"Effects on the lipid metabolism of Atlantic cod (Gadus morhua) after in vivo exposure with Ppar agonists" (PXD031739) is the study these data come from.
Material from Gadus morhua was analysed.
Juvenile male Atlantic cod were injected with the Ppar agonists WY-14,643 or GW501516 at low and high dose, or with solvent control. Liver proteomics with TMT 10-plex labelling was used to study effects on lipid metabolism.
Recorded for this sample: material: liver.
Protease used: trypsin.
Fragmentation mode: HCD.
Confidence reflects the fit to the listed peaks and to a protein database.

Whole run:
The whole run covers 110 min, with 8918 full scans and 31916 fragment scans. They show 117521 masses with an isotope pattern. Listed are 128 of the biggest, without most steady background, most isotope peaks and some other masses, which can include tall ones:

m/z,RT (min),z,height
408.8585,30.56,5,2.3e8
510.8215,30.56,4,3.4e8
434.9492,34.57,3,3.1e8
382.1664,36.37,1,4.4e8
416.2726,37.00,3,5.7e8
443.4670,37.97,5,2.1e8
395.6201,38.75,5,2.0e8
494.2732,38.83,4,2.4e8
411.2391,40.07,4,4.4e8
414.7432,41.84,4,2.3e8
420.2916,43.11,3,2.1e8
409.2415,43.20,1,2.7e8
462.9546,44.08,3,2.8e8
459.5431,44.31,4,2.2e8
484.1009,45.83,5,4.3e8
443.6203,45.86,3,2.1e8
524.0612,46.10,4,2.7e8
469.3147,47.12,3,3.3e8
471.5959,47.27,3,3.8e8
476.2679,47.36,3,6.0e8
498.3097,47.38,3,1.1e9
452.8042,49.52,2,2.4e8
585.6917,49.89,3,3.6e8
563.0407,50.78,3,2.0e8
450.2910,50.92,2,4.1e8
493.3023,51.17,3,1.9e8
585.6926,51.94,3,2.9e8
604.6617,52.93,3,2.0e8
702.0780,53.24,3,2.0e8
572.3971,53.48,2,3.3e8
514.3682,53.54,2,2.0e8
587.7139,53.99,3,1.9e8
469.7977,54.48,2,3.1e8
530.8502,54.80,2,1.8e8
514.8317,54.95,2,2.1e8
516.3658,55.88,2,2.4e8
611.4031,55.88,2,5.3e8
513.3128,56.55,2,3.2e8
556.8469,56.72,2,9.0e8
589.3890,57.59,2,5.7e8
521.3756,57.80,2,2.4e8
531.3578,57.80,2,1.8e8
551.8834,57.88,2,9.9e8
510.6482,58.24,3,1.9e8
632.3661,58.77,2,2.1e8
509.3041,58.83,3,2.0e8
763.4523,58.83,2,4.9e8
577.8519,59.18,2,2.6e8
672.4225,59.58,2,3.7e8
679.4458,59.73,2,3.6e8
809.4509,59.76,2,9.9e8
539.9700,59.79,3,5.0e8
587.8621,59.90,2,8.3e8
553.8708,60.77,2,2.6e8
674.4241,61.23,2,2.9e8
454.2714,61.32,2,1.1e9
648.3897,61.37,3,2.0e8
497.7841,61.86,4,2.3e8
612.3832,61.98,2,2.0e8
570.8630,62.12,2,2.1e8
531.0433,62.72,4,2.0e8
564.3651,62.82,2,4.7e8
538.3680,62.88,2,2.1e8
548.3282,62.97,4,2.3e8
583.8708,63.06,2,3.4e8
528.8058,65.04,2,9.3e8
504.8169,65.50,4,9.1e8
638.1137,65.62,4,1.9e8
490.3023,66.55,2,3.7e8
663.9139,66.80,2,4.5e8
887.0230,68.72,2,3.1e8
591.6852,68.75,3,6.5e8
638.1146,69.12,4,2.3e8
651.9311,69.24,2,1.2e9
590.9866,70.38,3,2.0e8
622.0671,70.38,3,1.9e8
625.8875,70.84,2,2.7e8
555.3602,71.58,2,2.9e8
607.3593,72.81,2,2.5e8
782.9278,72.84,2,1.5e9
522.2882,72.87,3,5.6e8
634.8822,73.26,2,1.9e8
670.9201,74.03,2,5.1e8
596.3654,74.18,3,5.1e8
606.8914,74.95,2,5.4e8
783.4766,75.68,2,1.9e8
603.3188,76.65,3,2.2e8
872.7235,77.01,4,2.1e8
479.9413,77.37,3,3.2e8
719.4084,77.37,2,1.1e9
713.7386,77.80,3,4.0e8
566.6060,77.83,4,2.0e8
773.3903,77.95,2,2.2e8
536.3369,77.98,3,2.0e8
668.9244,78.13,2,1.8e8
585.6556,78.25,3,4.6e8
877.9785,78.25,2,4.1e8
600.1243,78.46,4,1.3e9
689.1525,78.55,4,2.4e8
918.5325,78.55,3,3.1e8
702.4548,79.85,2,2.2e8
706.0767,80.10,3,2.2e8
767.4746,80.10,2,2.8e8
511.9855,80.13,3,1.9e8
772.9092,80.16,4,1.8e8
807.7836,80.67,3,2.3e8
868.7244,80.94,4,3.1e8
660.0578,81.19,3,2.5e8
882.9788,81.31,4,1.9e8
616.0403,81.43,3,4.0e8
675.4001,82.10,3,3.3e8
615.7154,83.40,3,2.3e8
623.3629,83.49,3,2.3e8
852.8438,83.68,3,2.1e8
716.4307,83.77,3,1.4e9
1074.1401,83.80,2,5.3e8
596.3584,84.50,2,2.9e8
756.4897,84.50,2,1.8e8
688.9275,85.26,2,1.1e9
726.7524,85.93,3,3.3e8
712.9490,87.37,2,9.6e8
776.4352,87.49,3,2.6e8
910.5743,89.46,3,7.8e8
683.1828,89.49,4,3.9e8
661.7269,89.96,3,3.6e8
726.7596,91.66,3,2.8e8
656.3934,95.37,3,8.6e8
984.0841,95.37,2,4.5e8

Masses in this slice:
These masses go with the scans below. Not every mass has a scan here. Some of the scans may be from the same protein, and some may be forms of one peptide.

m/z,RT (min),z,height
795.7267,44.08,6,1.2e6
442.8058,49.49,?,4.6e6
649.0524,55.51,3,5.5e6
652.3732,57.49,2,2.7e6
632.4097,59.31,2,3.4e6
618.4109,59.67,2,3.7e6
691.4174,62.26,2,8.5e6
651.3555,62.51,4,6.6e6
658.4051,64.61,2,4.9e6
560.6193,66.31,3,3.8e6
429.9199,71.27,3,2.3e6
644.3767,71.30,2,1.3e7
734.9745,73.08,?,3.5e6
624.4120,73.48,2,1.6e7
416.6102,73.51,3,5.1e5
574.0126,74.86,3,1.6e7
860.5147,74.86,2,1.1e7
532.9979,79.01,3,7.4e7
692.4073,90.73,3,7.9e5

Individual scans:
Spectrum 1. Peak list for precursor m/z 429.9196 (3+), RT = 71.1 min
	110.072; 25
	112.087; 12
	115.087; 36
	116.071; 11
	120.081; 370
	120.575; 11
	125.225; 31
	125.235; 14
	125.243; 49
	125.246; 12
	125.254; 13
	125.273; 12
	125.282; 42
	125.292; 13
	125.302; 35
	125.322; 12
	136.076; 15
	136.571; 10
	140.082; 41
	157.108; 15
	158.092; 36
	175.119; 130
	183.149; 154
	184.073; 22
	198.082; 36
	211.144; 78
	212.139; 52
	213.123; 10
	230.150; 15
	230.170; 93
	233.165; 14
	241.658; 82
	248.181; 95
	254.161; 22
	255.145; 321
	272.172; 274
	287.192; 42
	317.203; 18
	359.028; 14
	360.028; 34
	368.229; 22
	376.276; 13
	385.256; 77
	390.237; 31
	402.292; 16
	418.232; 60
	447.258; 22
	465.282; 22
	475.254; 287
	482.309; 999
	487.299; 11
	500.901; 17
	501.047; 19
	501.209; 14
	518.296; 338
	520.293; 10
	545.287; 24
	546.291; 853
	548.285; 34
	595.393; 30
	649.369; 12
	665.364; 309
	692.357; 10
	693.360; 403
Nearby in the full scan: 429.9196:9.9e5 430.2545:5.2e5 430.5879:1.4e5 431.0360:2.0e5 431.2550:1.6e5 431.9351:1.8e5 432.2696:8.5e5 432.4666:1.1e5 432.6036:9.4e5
Top candidate: (+229.16)-GMGAFIPLPR
ID confidence: confident
Runners-up: n/a
Assignments: [(112.087, "imm(R-NH3)"), (120.081, "imm(F)"), (157.108, "y1-H2O"), (158.092, "y1-NH3"), (175.119, "y1"), (183.149, "IP-CO internal"), (211.144, "IP internal"), (230.170, "whole tag"), (241.658, "y4++"), (254.161, "y2-H2O"), (255.145, "y2-NH3"), (272.172, "y2"), (287.192, "b1"), (368.229, "y3-NH3"), (385.256, "y3"), (390.237, "a2"), (418.232, "b2"), (447.258, "a3"), (465.282, "y4-NH3"), (475.254, "b3"), (482.309, "y4"), (518.296, "a4"), (546.291, "b4"), (595.393, "y5"), (665.364, "a5"), (693.360, "b5")]

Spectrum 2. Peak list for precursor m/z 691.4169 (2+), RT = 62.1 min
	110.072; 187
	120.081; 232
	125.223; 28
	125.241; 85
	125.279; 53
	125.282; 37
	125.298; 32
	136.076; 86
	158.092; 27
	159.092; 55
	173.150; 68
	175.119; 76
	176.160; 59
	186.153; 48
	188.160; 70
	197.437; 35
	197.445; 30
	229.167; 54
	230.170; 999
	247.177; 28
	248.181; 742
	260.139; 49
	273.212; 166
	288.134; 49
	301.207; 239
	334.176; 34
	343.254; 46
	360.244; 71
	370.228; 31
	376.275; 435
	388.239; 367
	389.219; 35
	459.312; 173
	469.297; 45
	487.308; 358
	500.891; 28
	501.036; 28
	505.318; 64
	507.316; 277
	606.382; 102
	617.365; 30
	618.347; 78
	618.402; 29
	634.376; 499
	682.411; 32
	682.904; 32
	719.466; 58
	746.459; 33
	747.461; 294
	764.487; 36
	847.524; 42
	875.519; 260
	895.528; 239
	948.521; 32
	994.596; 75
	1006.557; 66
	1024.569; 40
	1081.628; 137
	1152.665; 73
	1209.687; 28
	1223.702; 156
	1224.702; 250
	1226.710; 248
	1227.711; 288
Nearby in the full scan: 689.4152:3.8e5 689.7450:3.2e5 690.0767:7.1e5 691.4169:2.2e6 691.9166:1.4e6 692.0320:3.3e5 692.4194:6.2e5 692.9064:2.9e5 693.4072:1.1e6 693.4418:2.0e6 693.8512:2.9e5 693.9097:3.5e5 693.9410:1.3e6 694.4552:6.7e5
Top candidate: (+229.16)-ASVFIQMK(+229.16)
ID confidence: confident
Runners-up: n/a
Assignments: [(120.081, "imm(F)"), (230.170, "whole tag"), (273.212, "a1"), (301.207, "b1"), (334.176, "SVF internal"), (360.244, "a2"), (370.228, "b2-H2O"), (376.275, "y1"), (388.239, "b2"), (389.219, "FIQ internal"), (459.312, "a3"), (469.297, "b3-H2O"), (487.308, "b3"), (507.316, "y2"), (606.382, "a4"), (617.365, "y3-H2O"), (618.347, "y3-NH3"), (634.376, "b4"), (682.411, "parent-H2O++"), (682.904, "parent-NH3++"), (719.466, "a5"), (747.461, "b5"), (847.524, "a6"), (875.519, "b6"), (895.528, "y5"), (994.596, "y6"), (1006.557, "b7"), (1081.628, "y7")]

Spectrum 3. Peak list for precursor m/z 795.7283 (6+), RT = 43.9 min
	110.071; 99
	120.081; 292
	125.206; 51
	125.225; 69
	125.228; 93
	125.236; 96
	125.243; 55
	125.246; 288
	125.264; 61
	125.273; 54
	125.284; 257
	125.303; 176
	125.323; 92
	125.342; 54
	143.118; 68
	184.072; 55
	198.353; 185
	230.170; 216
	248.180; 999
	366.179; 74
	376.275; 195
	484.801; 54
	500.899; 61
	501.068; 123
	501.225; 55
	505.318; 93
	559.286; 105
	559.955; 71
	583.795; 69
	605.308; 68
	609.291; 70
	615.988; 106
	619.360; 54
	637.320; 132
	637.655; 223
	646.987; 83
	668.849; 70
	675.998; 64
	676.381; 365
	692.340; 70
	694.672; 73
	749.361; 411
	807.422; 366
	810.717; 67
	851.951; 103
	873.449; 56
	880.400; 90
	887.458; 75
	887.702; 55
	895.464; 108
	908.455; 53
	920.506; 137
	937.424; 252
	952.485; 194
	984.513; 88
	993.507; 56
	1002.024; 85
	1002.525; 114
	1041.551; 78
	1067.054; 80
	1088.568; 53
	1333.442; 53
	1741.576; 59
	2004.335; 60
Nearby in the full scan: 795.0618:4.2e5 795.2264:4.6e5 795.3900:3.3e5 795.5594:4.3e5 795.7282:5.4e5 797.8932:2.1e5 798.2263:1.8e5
Top candidate: none found

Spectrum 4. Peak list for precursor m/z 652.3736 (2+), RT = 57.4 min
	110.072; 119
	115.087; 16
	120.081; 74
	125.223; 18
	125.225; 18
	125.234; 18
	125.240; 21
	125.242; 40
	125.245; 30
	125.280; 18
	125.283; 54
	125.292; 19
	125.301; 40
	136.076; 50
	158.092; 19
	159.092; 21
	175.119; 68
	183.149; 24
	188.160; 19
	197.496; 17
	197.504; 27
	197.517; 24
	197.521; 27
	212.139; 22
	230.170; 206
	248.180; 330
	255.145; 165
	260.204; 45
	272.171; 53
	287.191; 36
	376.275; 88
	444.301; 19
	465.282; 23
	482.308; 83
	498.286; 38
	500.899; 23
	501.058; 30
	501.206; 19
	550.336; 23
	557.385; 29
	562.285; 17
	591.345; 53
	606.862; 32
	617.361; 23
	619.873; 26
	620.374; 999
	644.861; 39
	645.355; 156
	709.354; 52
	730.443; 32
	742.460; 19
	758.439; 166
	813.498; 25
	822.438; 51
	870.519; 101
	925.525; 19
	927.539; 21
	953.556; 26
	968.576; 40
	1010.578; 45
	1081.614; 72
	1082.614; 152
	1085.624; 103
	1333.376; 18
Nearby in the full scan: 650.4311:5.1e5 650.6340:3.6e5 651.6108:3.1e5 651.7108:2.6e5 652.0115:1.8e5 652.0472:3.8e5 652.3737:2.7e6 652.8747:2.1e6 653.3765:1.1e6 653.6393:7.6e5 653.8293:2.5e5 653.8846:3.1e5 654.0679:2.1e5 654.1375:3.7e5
Against scan 1, this peptide measures about 16.00 Da heavier. Shared peaks include scan 1's b1, y1, y2 and y4. Moved by the same mass: that scan's b4 to 562.285, b5 to 709.354.
Top candidate: (+229.16)-GM(+15.99)GAFIPLPR
ID confidence: confident
Runners-up: n/a
Assignments: [(120.081, "imm(F)"), (158.092, "y1-NH3"), (175.119, "y1"), (230.170, "whole tag"), (255.145, "y2-NH3"), (272.171, "y2"), (287.191, "b1"), (465.282, "y4-NH3"), (482.308, "y4"), (498.286, "b4-CH4SO"), (562.285, "b4"), (620.374, "parent-CH4SO++"), (645.355, "b5-CH4SO"), (709.354, "b5"), (742.460, "y6"), (758.439, "b6-CH4SO"), (813.498, "y7"), (822.438, "b6"), (870.519, "y8"), (953.556, "y9-CH4SO"), (968.576, "b8-CH4SO")]

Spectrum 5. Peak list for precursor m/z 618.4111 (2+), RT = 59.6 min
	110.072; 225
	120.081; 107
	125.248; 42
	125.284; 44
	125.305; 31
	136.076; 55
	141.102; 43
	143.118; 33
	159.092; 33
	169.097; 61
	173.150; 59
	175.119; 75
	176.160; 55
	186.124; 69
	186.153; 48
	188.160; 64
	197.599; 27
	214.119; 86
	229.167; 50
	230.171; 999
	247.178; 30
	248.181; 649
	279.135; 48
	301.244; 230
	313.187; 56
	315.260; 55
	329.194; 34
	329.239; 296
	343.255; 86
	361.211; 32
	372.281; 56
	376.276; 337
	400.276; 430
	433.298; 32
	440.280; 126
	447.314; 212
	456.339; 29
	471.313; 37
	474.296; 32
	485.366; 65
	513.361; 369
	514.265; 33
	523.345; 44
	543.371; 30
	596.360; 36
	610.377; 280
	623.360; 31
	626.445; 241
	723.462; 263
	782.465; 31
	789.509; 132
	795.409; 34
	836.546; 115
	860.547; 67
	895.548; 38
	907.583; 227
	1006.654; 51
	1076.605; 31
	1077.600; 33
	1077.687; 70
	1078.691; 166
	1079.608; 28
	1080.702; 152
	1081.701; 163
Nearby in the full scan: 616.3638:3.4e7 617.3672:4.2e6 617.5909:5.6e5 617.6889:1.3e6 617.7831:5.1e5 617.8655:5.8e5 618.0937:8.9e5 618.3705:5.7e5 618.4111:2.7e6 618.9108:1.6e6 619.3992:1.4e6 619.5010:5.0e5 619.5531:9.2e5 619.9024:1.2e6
Top candidate: (+229.16)-VAILYAK(+229.16)
ID confidence: confident
Runners-up: n/a
Assignments: [(136.076, "imm(Y)"), (230.171, "whole tag"), (301.244, "a1"), (329.239, "b1"), (372.281, "a2"), (376.276, "y1"), (400.276, "b2"), (447.314, "y2"), (485.366, "a3"), (513.361, "b3"), (610.377, "y3"), (626.445, "b4"), (723.462, "y4"), (789.509, "b5"), (836.546, "y5"), (860.547, "b6"), (907.583, "y6")]

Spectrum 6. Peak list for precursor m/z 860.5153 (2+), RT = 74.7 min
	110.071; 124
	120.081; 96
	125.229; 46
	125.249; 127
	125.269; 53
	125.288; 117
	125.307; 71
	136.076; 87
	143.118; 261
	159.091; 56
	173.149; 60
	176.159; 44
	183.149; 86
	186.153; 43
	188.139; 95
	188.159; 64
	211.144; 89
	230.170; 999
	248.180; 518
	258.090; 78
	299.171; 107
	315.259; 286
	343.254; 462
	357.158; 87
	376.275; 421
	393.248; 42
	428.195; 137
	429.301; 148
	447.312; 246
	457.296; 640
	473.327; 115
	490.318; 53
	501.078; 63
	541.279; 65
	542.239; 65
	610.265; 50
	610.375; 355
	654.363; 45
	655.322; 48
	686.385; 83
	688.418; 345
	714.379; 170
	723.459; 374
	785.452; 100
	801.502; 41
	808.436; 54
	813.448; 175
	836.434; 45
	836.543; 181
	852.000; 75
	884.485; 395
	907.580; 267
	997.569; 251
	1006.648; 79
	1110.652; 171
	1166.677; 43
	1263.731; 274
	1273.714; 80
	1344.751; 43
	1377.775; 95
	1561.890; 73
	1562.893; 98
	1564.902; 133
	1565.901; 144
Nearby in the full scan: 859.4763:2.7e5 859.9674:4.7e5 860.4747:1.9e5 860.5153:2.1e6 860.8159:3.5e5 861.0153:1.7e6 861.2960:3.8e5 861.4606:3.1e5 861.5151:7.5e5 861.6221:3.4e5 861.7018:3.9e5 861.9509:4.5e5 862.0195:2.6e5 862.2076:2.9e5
Relative to scan 5, this peptide measures about 484.21 Da heavier. Shared peaks include that scan's y1, y2, y3, y4, y5 and y6. Shifted by that mass: scan 5's b1 to 813.448 (b5 here), b2 to 884.485 (b6 here), b3 to 997.569 (b7 here), b4 to 1110.652 (b8 here), b5 to 1273.714 (b9 here).
Top candidate: (+229.16)-LNPC(+57.02)VAILYAK(+229.16)
ID confidence: confident
Runners-up: n/a
Assignments: [(136.076, "imm(Y)"), (230.170, "whole tag"), (258.090, "PC(+57.02) internal"), (315.259, "a1"), (343.254, "b1"), (357.158, "PC(+57.02)V internal"), (376.275, "y1"), (428.195, "PC(+57.02)VA internal"), (429.301, "a2"), (447.312, "y2"), (457.296, "b2"), (541.279, "PC(+57.02)VAI internal"), (610.375, "y3"), (654.363, "PC(+57.02)VAIL internal"), (686.385, "a4"), (714.379, "b4"), (723.459, "y4"), (785.452, "a5"), (813.448, "b5"), (836.543, "y5"), (852.000, "parent-NH3++"), (884.485, "b6"), (907.580, "y6"), (997.569, "b7"), (1006.648, "y7"), (1110.652, "b8"), (1166.677, "y8"), (1263.731, "y9"), (1273.714, "b9"), (1344.751, "b10"), (1377.775, "y10")]

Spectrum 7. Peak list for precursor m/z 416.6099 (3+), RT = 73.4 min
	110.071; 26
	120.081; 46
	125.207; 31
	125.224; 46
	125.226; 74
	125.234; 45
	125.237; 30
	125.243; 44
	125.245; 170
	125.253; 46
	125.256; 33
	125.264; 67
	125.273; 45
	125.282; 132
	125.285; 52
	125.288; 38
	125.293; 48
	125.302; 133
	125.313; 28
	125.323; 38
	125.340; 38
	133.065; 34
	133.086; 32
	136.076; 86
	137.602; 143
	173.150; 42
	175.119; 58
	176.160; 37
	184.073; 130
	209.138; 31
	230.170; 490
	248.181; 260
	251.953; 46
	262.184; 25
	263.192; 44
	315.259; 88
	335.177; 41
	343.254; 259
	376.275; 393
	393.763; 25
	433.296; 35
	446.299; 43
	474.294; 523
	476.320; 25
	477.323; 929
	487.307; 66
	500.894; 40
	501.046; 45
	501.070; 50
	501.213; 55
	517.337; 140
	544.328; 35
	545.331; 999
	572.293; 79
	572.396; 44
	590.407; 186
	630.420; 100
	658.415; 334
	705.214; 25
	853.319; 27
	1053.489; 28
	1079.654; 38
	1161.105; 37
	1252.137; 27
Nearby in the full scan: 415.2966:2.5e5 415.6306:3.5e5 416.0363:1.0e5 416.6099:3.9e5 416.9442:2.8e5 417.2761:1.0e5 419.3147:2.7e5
Top candidate: (+229.16)-IMALITK(+229.16)
ID confidence: confident
Runners-up: n/a
Assignments: [(230.170, "whole tag"), (315.259, "a1"), (343.254, "b1"), (376.275, "y1"), (446.299, "a2"), (474.294, "b2"), (477.323, "y2"), (517.337, "a3"), (545.331, "b3"), (572.396, "y3-H2O"), (590.407, "y3"), (630.420, "a4"), (658.415, "b4")]

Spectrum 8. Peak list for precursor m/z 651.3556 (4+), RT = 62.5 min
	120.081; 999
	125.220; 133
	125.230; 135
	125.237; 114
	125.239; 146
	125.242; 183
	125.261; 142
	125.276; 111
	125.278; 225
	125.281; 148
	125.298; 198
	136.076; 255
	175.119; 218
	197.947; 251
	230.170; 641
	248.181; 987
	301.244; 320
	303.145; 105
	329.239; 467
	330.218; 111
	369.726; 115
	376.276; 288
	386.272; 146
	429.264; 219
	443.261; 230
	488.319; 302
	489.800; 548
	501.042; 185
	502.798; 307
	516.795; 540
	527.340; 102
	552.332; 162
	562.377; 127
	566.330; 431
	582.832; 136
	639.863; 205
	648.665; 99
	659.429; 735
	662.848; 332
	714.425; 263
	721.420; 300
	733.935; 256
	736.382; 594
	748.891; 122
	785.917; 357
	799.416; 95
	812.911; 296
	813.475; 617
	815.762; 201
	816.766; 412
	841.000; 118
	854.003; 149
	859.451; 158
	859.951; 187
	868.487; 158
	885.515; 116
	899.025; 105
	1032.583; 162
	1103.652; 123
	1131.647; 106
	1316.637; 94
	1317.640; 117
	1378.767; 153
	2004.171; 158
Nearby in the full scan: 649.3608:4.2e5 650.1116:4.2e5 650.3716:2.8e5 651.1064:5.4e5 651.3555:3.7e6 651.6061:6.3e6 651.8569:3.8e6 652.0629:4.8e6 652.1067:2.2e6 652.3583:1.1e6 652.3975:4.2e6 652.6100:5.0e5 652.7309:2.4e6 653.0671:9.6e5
Top candidate: (+229.16)-RPPSAFFVFC(+57.02)GEYRPSVK(+229.16)
ID confidence: confident
Runners-up: n/a
Assignments: [(120.081, "imm(F)"), (136.076, "imm(Y)"), (230.170, "whole tag"), (330.218, "y4++"), (369.726, "b5++"), (376.276, "y1"), (386.272, "b1"), (443.261, "b6++"), (489.800, "y6++"), (516.795, "b7++"), (562.377, "y3"), (566.330, "b8++"), (582.832, "y8++"), (639.863, "b9++"), (648.665, "b14+++"), (659.429, "y4"), (662.848, "y9++"), (721.420, "b5-NH3"), (736.382, "y10++"), (785.917, "y11++"), (812.911, "b12++"), (859.451, "y12++"), (859.951, "y12++ M+1"), (868.487, "b6-NH3"), (885.515, "b6"), (1032.583, "b7"), (1103.652, "a8"), (1131.647, "b8")]

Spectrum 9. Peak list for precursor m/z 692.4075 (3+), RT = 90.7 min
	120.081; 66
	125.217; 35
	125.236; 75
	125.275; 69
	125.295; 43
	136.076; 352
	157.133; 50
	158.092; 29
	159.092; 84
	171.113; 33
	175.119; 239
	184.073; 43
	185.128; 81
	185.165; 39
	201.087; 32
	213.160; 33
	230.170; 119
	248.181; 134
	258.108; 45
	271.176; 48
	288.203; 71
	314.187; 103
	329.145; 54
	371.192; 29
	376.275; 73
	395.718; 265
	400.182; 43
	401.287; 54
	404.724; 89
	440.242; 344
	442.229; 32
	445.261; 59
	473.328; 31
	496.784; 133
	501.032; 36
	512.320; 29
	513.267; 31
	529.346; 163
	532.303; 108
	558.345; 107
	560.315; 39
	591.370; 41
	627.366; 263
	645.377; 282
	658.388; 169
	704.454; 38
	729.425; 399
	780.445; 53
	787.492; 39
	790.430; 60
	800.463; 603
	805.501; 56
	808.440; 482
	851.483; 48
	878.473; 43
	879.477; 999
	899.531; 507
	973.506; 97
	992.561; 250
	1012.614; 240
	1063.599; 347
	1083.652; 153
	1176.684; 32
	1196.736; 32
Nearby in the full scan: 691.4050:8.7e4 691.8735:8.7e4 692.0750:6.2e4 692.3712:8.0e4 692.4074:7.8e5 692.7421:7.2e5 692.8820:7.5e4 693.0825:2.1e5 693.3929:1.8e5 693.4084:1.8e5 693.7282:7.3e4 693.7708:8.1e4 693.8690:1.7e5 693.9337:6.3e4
Top candidate: (+229.16)-TNLSYALAIVAAEQILR
ID confidence: confident
Runners-up: n/a
Assignments: [(136.076, "imm(Y)"), (157.133, "AL-CO internal"), (158.092, "y1-NH3"), (171.113, "VA internal"), (175.119, "y1"), (185.128, "AL internal"), (185.165, "IV-CO internal"), (201.087, "AE internal"), (213.160, "IV internal"), (230.170, "whole tag"), (258.108, "EQ internal"), (271.176, "y2-NH3"), (288.203, "y2"), (329.145, "AEQ internal"), (371.192, "EQI internal"), (400.182, "AAEQ internal"), (401.287, "y3"), (442.229, "AEQI internal"), (445.261, "b2"), (512.320, "y4-NH3"), (529.346, "y4"), (558.345, "b3"), (627.366, "b4-H2O"), (645.377, "b4"), (658.388, "y5"), (729.425, "y6"), (780.445, "a5"), (790.430, "b5-H2O"), (800.463, "y7"), (808.440, "b5"), (851.483, "a6"), (879.477, "b6"), (899.531, "y8"), (992.561, "b7"), (1012.614, "y9"), (1063.599, "b8"), (1083.652, "y10"), (1176.684, "b9"), (1196.736, "y11")]

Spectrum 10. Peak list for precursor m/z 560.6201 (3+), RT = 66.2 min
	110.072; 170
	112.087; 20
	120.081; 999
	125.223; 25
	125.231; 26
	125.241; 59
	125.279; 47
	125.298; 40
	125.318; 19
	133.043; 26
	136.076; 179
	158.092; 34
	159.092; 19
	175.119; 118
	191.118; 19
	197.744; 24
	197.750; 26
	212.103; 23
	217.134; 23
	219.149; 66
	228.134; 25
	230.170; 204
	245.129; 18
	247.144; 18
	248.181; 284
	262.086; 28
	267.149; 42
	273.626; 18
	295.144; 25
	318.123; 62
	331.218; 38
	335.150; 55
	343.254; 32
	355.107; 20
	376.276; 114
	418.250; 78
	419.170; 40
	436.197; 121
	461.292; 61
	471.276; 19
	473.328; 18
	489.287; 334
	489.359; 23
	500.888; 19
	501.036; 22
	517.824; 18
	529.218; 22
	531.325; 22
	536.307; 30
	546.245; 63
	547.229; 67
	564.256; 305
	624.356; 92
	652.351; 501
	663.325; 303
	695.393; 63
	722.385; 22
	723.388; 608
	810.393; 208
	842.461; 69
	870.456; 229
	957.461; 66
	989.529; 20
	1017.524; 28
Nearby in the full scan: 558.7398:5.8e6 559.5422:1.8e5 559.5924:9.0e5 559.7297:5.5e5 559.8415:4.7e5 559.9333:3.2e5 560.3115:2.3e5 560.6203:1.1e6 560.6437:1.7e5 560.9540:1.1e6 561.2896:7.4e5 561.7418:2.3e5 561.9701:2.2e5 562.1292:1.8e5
Top candidate: (+229.16)-TSAYAFFVQTC(+57.02)R
ID confidence: confident
Runners-up: n/a
Assignments: [(112.087, "imm(R-NH3)"), (120.081, "imm(F)"), (133.043, "imm(C(cam))"), (136.076, "imm(Y)"), (158.092, "y1-NH3"), (175.119, "y1"), (219.149, "FV-CO internal"), (228.134, "VQ internal"), (230.170, "whole tag"), (247.144, "FV internal"), (262.086, "TC(+57.02) internal"), (267.149, "FF-CO internal"), (273.626, "y4-H2O++"), (295.144, "FF internal"), (318.123, "y2-NH3"), (331.218, "b1"), (335.150, "y2"), (418.250, "b2"), (419.170, "y3-NH3"), (436.197, "y3"), (461.292, "a3"), (471.276, "b3-H2O"), (489.287, "b3"), (546.245, "y4-H2O"), (547.229, "y4-NH3"), (564.256, "y4"), (624.356, "a4"), (652.351, "b4"), (663.325, "y5"), (695.393, "a5"), (723.388, "b5"), (810.393, "y6"), (842.461, "a6"), (870.456, "b6"), (957.461, "y7"), (989.529, "a7"), (1017.524, "b7")]

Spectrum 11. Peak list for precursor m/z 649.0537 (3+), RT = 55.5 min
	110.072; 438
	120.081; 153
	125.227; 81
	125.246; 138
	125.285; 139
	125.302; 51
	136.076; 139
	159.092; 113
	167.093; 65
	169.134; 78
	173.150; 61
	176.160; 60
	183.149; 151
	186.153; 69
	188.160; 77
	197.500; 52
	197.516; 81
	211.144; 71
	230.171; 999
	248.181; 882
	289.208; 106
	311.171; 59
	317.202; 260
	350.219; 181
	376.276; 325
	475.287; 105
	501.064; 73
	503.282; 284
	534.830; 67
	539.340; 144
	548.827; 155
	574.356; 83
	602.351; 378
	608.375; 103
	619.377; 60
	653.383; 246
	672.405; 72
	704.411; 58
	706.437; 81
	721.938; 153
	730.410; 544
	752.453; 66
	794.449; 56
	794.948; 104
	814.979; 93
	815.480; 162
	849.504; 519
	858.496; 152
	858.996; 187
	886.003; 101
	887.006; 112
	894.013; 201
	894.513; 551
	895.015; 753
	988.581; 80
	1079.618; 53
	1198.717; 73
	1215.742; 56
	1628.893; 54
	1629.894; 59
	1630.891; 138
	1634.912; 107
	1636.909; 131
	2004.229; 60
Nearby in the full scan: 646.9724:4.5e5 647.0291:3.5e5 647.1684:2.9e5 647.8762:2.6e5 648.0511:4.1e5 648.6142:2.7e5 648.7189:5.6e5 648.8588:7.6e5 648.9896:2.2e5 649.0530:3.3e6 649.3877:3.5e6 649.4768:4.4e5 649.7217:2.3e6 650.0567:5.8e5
Top candidate: (+229.16)-SWVQPLRPVNYK(+229.16)
ID confidence: confident
Runners-up: n/a
Assignments: [(136.076, "imm(Y)"), (159.092, "imm(W)"), (230.171, "whole tag"), (289.208, "a1"), (311.171, "PVN internal"), (317.202, "b1"), (376.276, "y1"), (475.287, "a2"), (503.282, "b2"), (539.340, "y2"), (548.827, "b7++"), (574.356, "a3"), (602.351, "b3"), (608.375, "y8++"), (653.383, "y3"), (672.405, "y9++"), (721.938, "y10++"), (730.410, "b4"), (752.453, "y4"), (814.979, "y11++"), (815.480, "y11++ M+1"), (849.504, "y5"), (988.581, "y6-NH3"), (1079.618, "b7-NH3"), (1198.717, "y8-NH3"), (1215.742, "y8")]

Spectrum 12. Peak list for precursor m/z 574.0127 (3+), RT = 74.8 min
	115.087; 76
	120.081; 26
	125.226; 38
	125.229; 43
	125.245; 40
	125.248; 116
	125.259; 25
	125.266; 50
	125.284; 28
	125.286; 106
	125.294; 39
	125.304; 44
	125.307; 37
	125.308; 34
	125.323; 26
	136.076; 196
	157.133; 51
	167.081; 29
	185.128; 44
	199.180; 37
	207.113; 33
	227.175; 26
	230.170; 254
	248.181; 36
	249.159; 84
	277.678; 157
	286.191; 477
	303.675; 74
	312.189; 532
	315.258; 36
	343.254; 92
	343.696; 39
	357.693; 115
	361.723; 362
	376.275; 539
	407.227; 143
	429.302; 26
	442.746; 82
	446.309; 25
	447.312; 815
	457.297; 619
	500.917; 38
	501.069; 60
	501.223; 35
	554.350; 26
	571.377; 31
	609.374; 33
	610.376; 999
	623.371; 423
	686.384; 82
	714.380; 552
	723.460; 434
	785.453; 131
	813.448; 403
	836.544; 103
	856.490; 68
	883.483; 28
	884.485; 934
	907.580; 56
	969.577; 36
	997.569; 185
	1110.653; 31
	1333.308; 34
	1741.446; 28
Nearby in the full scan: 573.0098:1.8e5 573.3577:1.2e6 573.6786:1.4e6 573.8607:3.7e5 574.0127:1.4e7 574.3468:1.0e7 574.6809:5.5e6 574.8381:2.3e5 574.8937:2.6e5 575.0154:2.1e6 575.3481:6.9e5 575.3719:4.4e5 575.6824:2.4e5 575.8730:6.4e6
The same neutral mass as scan 6, at another charge and at about the same time. The peaks in common include scan 6's b7, b8, y1, y2, y3, y4, y5 and y6.
Top candidate: (+229.16)-LNPC(+57.02)VAILYAK(+229.16)
ID confidence: confident
Runners-up: n/a
Assignments: [(136.076, "imm(Y)"), (157.133, "AI-CO internal"), (185.128, "AI internal"), (199.180, "IL-CO internal"), (227.175, "IL internal"), (230.170, "whole tag"), (315.258, "a1"), (343.254, "b1"), (376.275, "y1"), (429.302, "a2"), (447.312, "y2"), (457.297, "b2"), (554.350, "b3"), (610.376, "y3"), (686.384, "a4"), (714.380, "b4"), (723.460, "y4"), (785.453, "a5"), (813.448, "b5"), (836.544, "y5"), (856.490, "a6"), (884.485, "b6"), (907.580, "y6"), (969.577, "a7"), (997.569, "b7"), (1110.653, "b8")]

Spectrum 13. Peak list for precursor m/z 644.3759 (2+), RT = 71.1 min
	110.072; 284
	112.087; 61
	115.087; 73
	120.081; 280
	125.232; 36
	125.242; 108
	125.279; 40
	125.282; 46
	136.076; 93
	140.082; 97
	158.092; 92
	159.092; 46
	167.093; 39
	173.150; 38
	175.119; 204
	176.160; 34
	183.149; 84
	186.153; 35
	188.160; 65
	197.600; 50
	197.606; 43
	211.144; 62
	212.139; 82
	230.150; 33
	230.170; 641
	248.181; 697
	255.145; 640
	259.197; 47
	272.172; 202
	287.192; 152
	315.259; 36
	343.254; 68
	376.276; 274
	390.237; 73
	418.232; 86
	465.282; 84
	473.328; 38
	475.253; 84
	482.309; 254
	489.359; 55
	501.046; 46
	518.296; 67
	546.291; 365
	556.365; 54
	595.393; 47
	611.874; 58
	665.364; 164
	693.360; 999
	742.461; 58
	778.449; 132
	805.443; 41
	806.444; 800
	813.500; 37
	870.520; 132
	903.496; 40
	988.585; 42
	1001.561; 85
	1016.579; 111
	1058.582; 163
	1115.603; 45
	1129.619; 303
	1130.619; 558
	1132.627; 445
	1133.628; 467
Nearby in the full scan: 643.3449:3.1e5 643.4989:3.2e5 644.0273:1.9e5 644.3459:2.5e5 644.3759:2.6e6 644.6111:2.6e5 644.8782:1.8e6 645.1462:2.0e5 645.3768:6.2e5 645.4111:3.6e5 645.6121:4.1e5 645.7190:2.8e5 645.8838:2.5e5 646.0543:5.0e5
The same neutral mass as scan 1, in a different charge state and at about the same time. The peaks in common include that scan's b2, b3, b4, b5, y1, y2, y4 and y5.
Top candidate: (+229.16)-GMGAFIPLPR
ID confidence: confident
Runners-up: n/a
Assignments: [(112.087, "imm(R-NH3)"), (120.081, "imm(F)"), (158.092, "y1-NH3"), (175.119, "y1"), (183.149, "IP-CO internal"), (211.144, "IP internal"), (230.170, "whole tag"), (255.145, "y2-NH3"), (259.197, "a1"), (272.172, "y2"), (287.192, "b1"), (390.237, "a2"), (418.232, "b2"), (465.282, "y4-NH3"), (475.253, "b3"), (482.309, "y4"), (518.296, "a4"), (546.291, "b4"), (595.393, "y5"), (665.364, "a5"), (693.360, "b5"), (742.461, "y6"), (778.449, "a6"), (806.444, "b6"), (813.500, "y7"), (870.520, "y8"), (903.496, "b7"), (988.585, "a8"), (1001.561, "y9"), (1016.579, "b8")]

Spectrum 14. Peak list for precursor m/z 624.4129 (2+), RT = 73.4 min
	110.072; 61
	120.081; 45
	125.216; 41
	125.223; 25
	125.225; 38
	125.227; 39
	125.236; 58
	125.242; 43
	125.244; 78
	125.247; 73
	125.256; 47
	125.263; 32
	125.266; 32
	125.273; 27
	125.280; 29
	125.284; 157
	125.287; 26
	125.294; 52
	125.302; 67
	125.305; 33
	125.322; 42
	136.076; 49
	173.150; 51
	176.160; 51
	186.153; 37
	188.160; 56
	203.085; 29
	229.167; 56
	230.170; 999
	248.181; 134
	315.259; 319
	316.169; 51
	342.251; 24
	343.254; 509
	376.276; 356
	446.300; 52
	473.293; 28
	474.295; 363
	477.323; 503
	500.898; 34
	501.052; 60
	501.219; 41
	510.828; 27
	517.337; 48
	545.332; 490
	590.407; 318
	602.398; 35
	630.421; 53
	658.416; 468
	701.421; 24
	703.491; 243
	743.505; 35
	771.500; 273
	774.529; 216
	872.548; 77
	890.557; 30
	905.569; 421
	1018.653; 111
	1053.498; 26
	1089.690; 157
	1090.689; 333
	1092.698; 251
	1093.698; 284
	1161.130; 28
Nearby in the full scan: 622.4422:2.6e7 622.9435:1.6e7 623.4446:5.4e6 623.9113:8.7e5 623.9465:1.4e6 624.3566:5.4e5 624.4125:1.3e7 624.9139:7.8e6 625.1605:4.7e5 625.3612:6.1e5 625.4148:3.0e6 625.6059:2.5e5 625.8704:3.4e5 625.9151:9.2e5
Same neutral mass as scan 7, at another charge and at about the same time. Shared peaks include that scan's b1, b2, b3, b4, y1, y2 and y3.
Top candidate: (+229.16)-IMALITK(+229.16)
ID confidence: confident
Runners-up: n/a
Assignments: [(203.085, "MA internal"), (230.170, "whole tag"), (315.259, "a1"), (316.169, "MAL internal"), (343.254, "b1"), (376.276, "y1"), (446.300, "a2"), (474.295, "b2"), (477.323, "y2"), (517.337, "a3"), (545.332, "b3"), (590.407, "y3"), (630.421, "a4"), (658.416, "b4"), (703.491, "y4"), (743.505, "a5"), (771.500, "b5"), (774.529, "y5"), (872.548, "b6"), (905.569, "y6")]

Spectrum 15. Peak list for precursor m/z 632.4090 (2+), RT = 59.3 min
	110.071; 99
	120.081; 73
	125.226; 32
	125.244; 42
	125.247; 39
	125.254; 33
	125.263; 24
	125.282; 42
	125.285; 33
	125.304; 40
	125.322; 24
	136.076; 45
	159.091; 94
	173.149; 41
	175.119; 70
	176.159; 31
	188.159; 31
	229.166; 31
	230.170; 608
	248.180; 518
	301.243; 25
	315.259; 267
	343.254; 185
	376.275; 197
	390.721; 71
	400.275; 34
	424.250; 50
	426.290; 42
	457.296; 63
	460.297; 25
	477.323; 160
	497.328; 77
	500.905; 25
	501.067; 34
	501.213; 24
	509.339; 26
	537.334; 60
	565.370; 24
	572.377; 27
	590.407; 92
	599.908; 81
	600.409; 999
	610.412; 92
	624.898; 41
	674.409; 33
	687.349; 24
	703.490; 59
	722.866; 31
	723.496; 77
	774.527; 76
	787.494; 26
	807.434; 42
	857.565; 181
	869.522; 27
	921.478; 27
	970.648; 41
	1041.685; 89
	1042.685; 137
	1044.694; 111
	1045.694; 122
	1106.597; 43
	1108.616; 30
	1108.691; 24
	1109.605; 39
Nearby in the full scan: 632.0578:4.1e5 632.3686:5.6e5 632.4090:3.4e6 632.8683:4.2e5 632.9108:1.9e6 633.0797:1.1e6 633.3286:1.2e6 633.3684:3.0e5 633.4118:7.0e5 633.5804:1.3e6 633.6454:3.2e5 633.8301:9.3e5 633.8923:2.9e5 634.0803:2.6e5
Against scan 14, the neutral mass is about 15.99 Da heavier. Shared peaks include that scan's b1, y1, y2, y3, y4 and y5. Moved by the same mass: that scan's b4 to 674.409, b5 to 787.494.
Top candidate: (+229.16)-IM(+15.99)ALITK(+229.16)
ID confidence: confident
Runners-up: n/a
Assignments: [(230.170, "whole tag"), (315.259, "a1"), (343.254, "b1"), (376.275, "y1"), (426.290, "b2-CH4SO"), (460.297, "y2-NH3"), (477.323, "y2"), (497.328, "b3-CH4SO"), (590.407, "y3"), (600.409, "parent-CH4SO++"), (610.412, "b4-CH4SO"), (674.409, "b4"), (703.490, "y4"), (723.496, "b5-CH4SO"), (774.527, "y5"), (787.494, "b5"), (857.565, "y6-CH4SO")]

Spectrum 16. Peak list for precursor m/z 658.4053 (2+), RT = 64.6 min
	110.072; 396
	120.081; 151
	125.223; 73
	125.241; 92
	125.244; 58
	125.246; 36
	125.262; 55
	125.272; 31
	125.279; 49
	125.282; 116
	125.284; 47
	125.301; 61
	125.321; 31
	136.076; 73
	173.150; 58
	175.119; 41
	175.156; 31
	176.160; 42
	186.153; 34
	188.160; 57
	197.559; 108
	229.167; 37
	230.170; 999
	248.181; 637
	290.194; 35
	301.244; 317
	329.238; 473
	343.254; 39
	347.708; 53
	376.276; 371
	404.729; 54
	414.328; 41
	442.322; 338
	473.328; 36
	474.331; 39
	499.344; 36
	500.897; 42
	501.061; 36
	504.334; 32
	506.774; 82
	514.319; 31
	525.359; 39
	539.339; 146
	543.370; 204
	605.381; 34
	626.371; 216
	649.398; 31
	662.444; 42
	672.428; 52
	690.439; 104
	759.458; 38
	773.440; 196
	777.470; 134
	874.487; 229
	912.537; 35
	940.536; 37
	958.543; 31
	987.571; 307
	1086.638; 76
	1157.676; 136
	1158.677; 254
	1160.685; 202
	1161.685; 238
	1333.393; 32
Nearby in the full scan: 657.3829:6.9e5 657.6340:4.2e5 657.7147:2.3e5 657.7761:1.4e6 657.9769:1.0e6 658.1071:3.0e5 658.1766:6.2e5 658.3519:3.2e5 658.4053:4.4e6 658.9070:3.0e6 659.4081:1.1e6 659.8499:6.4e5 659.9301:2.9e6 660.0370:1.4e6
Top candidate: (+229.16)-VLTFSYK(+229.16)
ID confidence: confident
Runners-up: n/a
Assignments: [(120.081, "imm(F)"), (136.076, "imm(Y)"), (230.170, "whole tag"), (301.244, "a1"), (329.238, "b1"), (376.276, "y1"), (414.328, "a2"), (442.322, "b2"), (525.359, "b3-H2O"), (539.339, "y2"), (543.370, "b3"), (626.371, "y3"), (649.398, "parent-H2O++"), (662.444, "a4"), (672.428, "b4-H2O"), (690.439, "b4"), (759.458, "b5-H2O"), (773.440, "y4"), (777.470, "b5"), (874.487, "y5"), (912.537, "a6"), (940.536, "b6"), (987.571, "y6")]

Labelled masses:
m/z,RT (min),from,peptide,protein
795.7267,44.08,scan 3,no label,-
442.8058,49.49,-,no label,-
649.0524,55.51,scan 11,(+229.16)-SWVQPLRPVNYK(+229.16),tpp2
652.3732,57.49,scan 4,(+229.16)-GM(+15.99)GAFIPLPR,st13
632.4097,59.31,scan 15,(+229.16)-IM(+15.99)ALITK(+229.16),st13
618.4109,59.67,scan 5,(+229.16)-VAILYAK(+229.16),st13
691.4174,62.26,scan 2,(+229.16)-ASVFIQMK(+229.16),st13
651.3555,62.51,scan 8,(+229.16)-RPPSAFFVFC(+57.02)GEYRPSVK(+229.16),HMG box domain-containing protein (A0A8C5F6T4)
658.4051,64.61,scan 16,(+229.16)-VLTFSYK(+229.16),tpp2
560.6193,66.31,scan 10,(+229.16)-TSAYAFFVQTC(+57.02)R,HMG box domain-containing protein (A0A8C5F6T4)
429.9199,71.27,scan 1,(+229.16)-GMGAFIPLPR,st13
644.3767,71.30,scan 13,(+229.16)-GMGAFIPLPR,st13
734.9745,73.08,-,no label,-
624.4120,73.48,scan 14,(+229.16)-IMALITK(+229.16),st13
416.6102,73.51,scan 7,(+229.16)-IMALITK(+229.16),st13
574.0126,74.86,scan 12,(+229.16)-LNPC(+57.02)VAILYAK(+229.16),st13
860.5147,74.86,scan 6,(+229.16)-LNPC(+57.02)VAILYAK(+229.16),st13
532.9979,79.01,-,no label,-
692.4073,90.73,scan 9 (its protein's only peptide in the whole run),(+229.16)-TNLSYALAIVAAEQILR,COQ3 (rests on one peptide)

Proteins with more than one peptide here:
- Scans 1, 2, 4, 5, 6, 7, 12, 13, 14 and 15: 5 peptides of ST13 Hsp70 interacting protein (st13, A0A8C5F3W4). These scans cover residues 37-46, 140-150, 152-159 and 381-387 of its 398 residues.
- Scans 8 and 10: 2 peptides of HMG box domain-containing protein (A0A8C5F6T4). These scans cover residues 93-104 and 179-196 of its 293 residues.
- Scans 11 and 16: 2 peptides of Tripeptidyl-peptidase 2 (tpp2, A0A8C5B0P7). These scans cover residues 793-804 and 1221-1227 of its 1289 residues.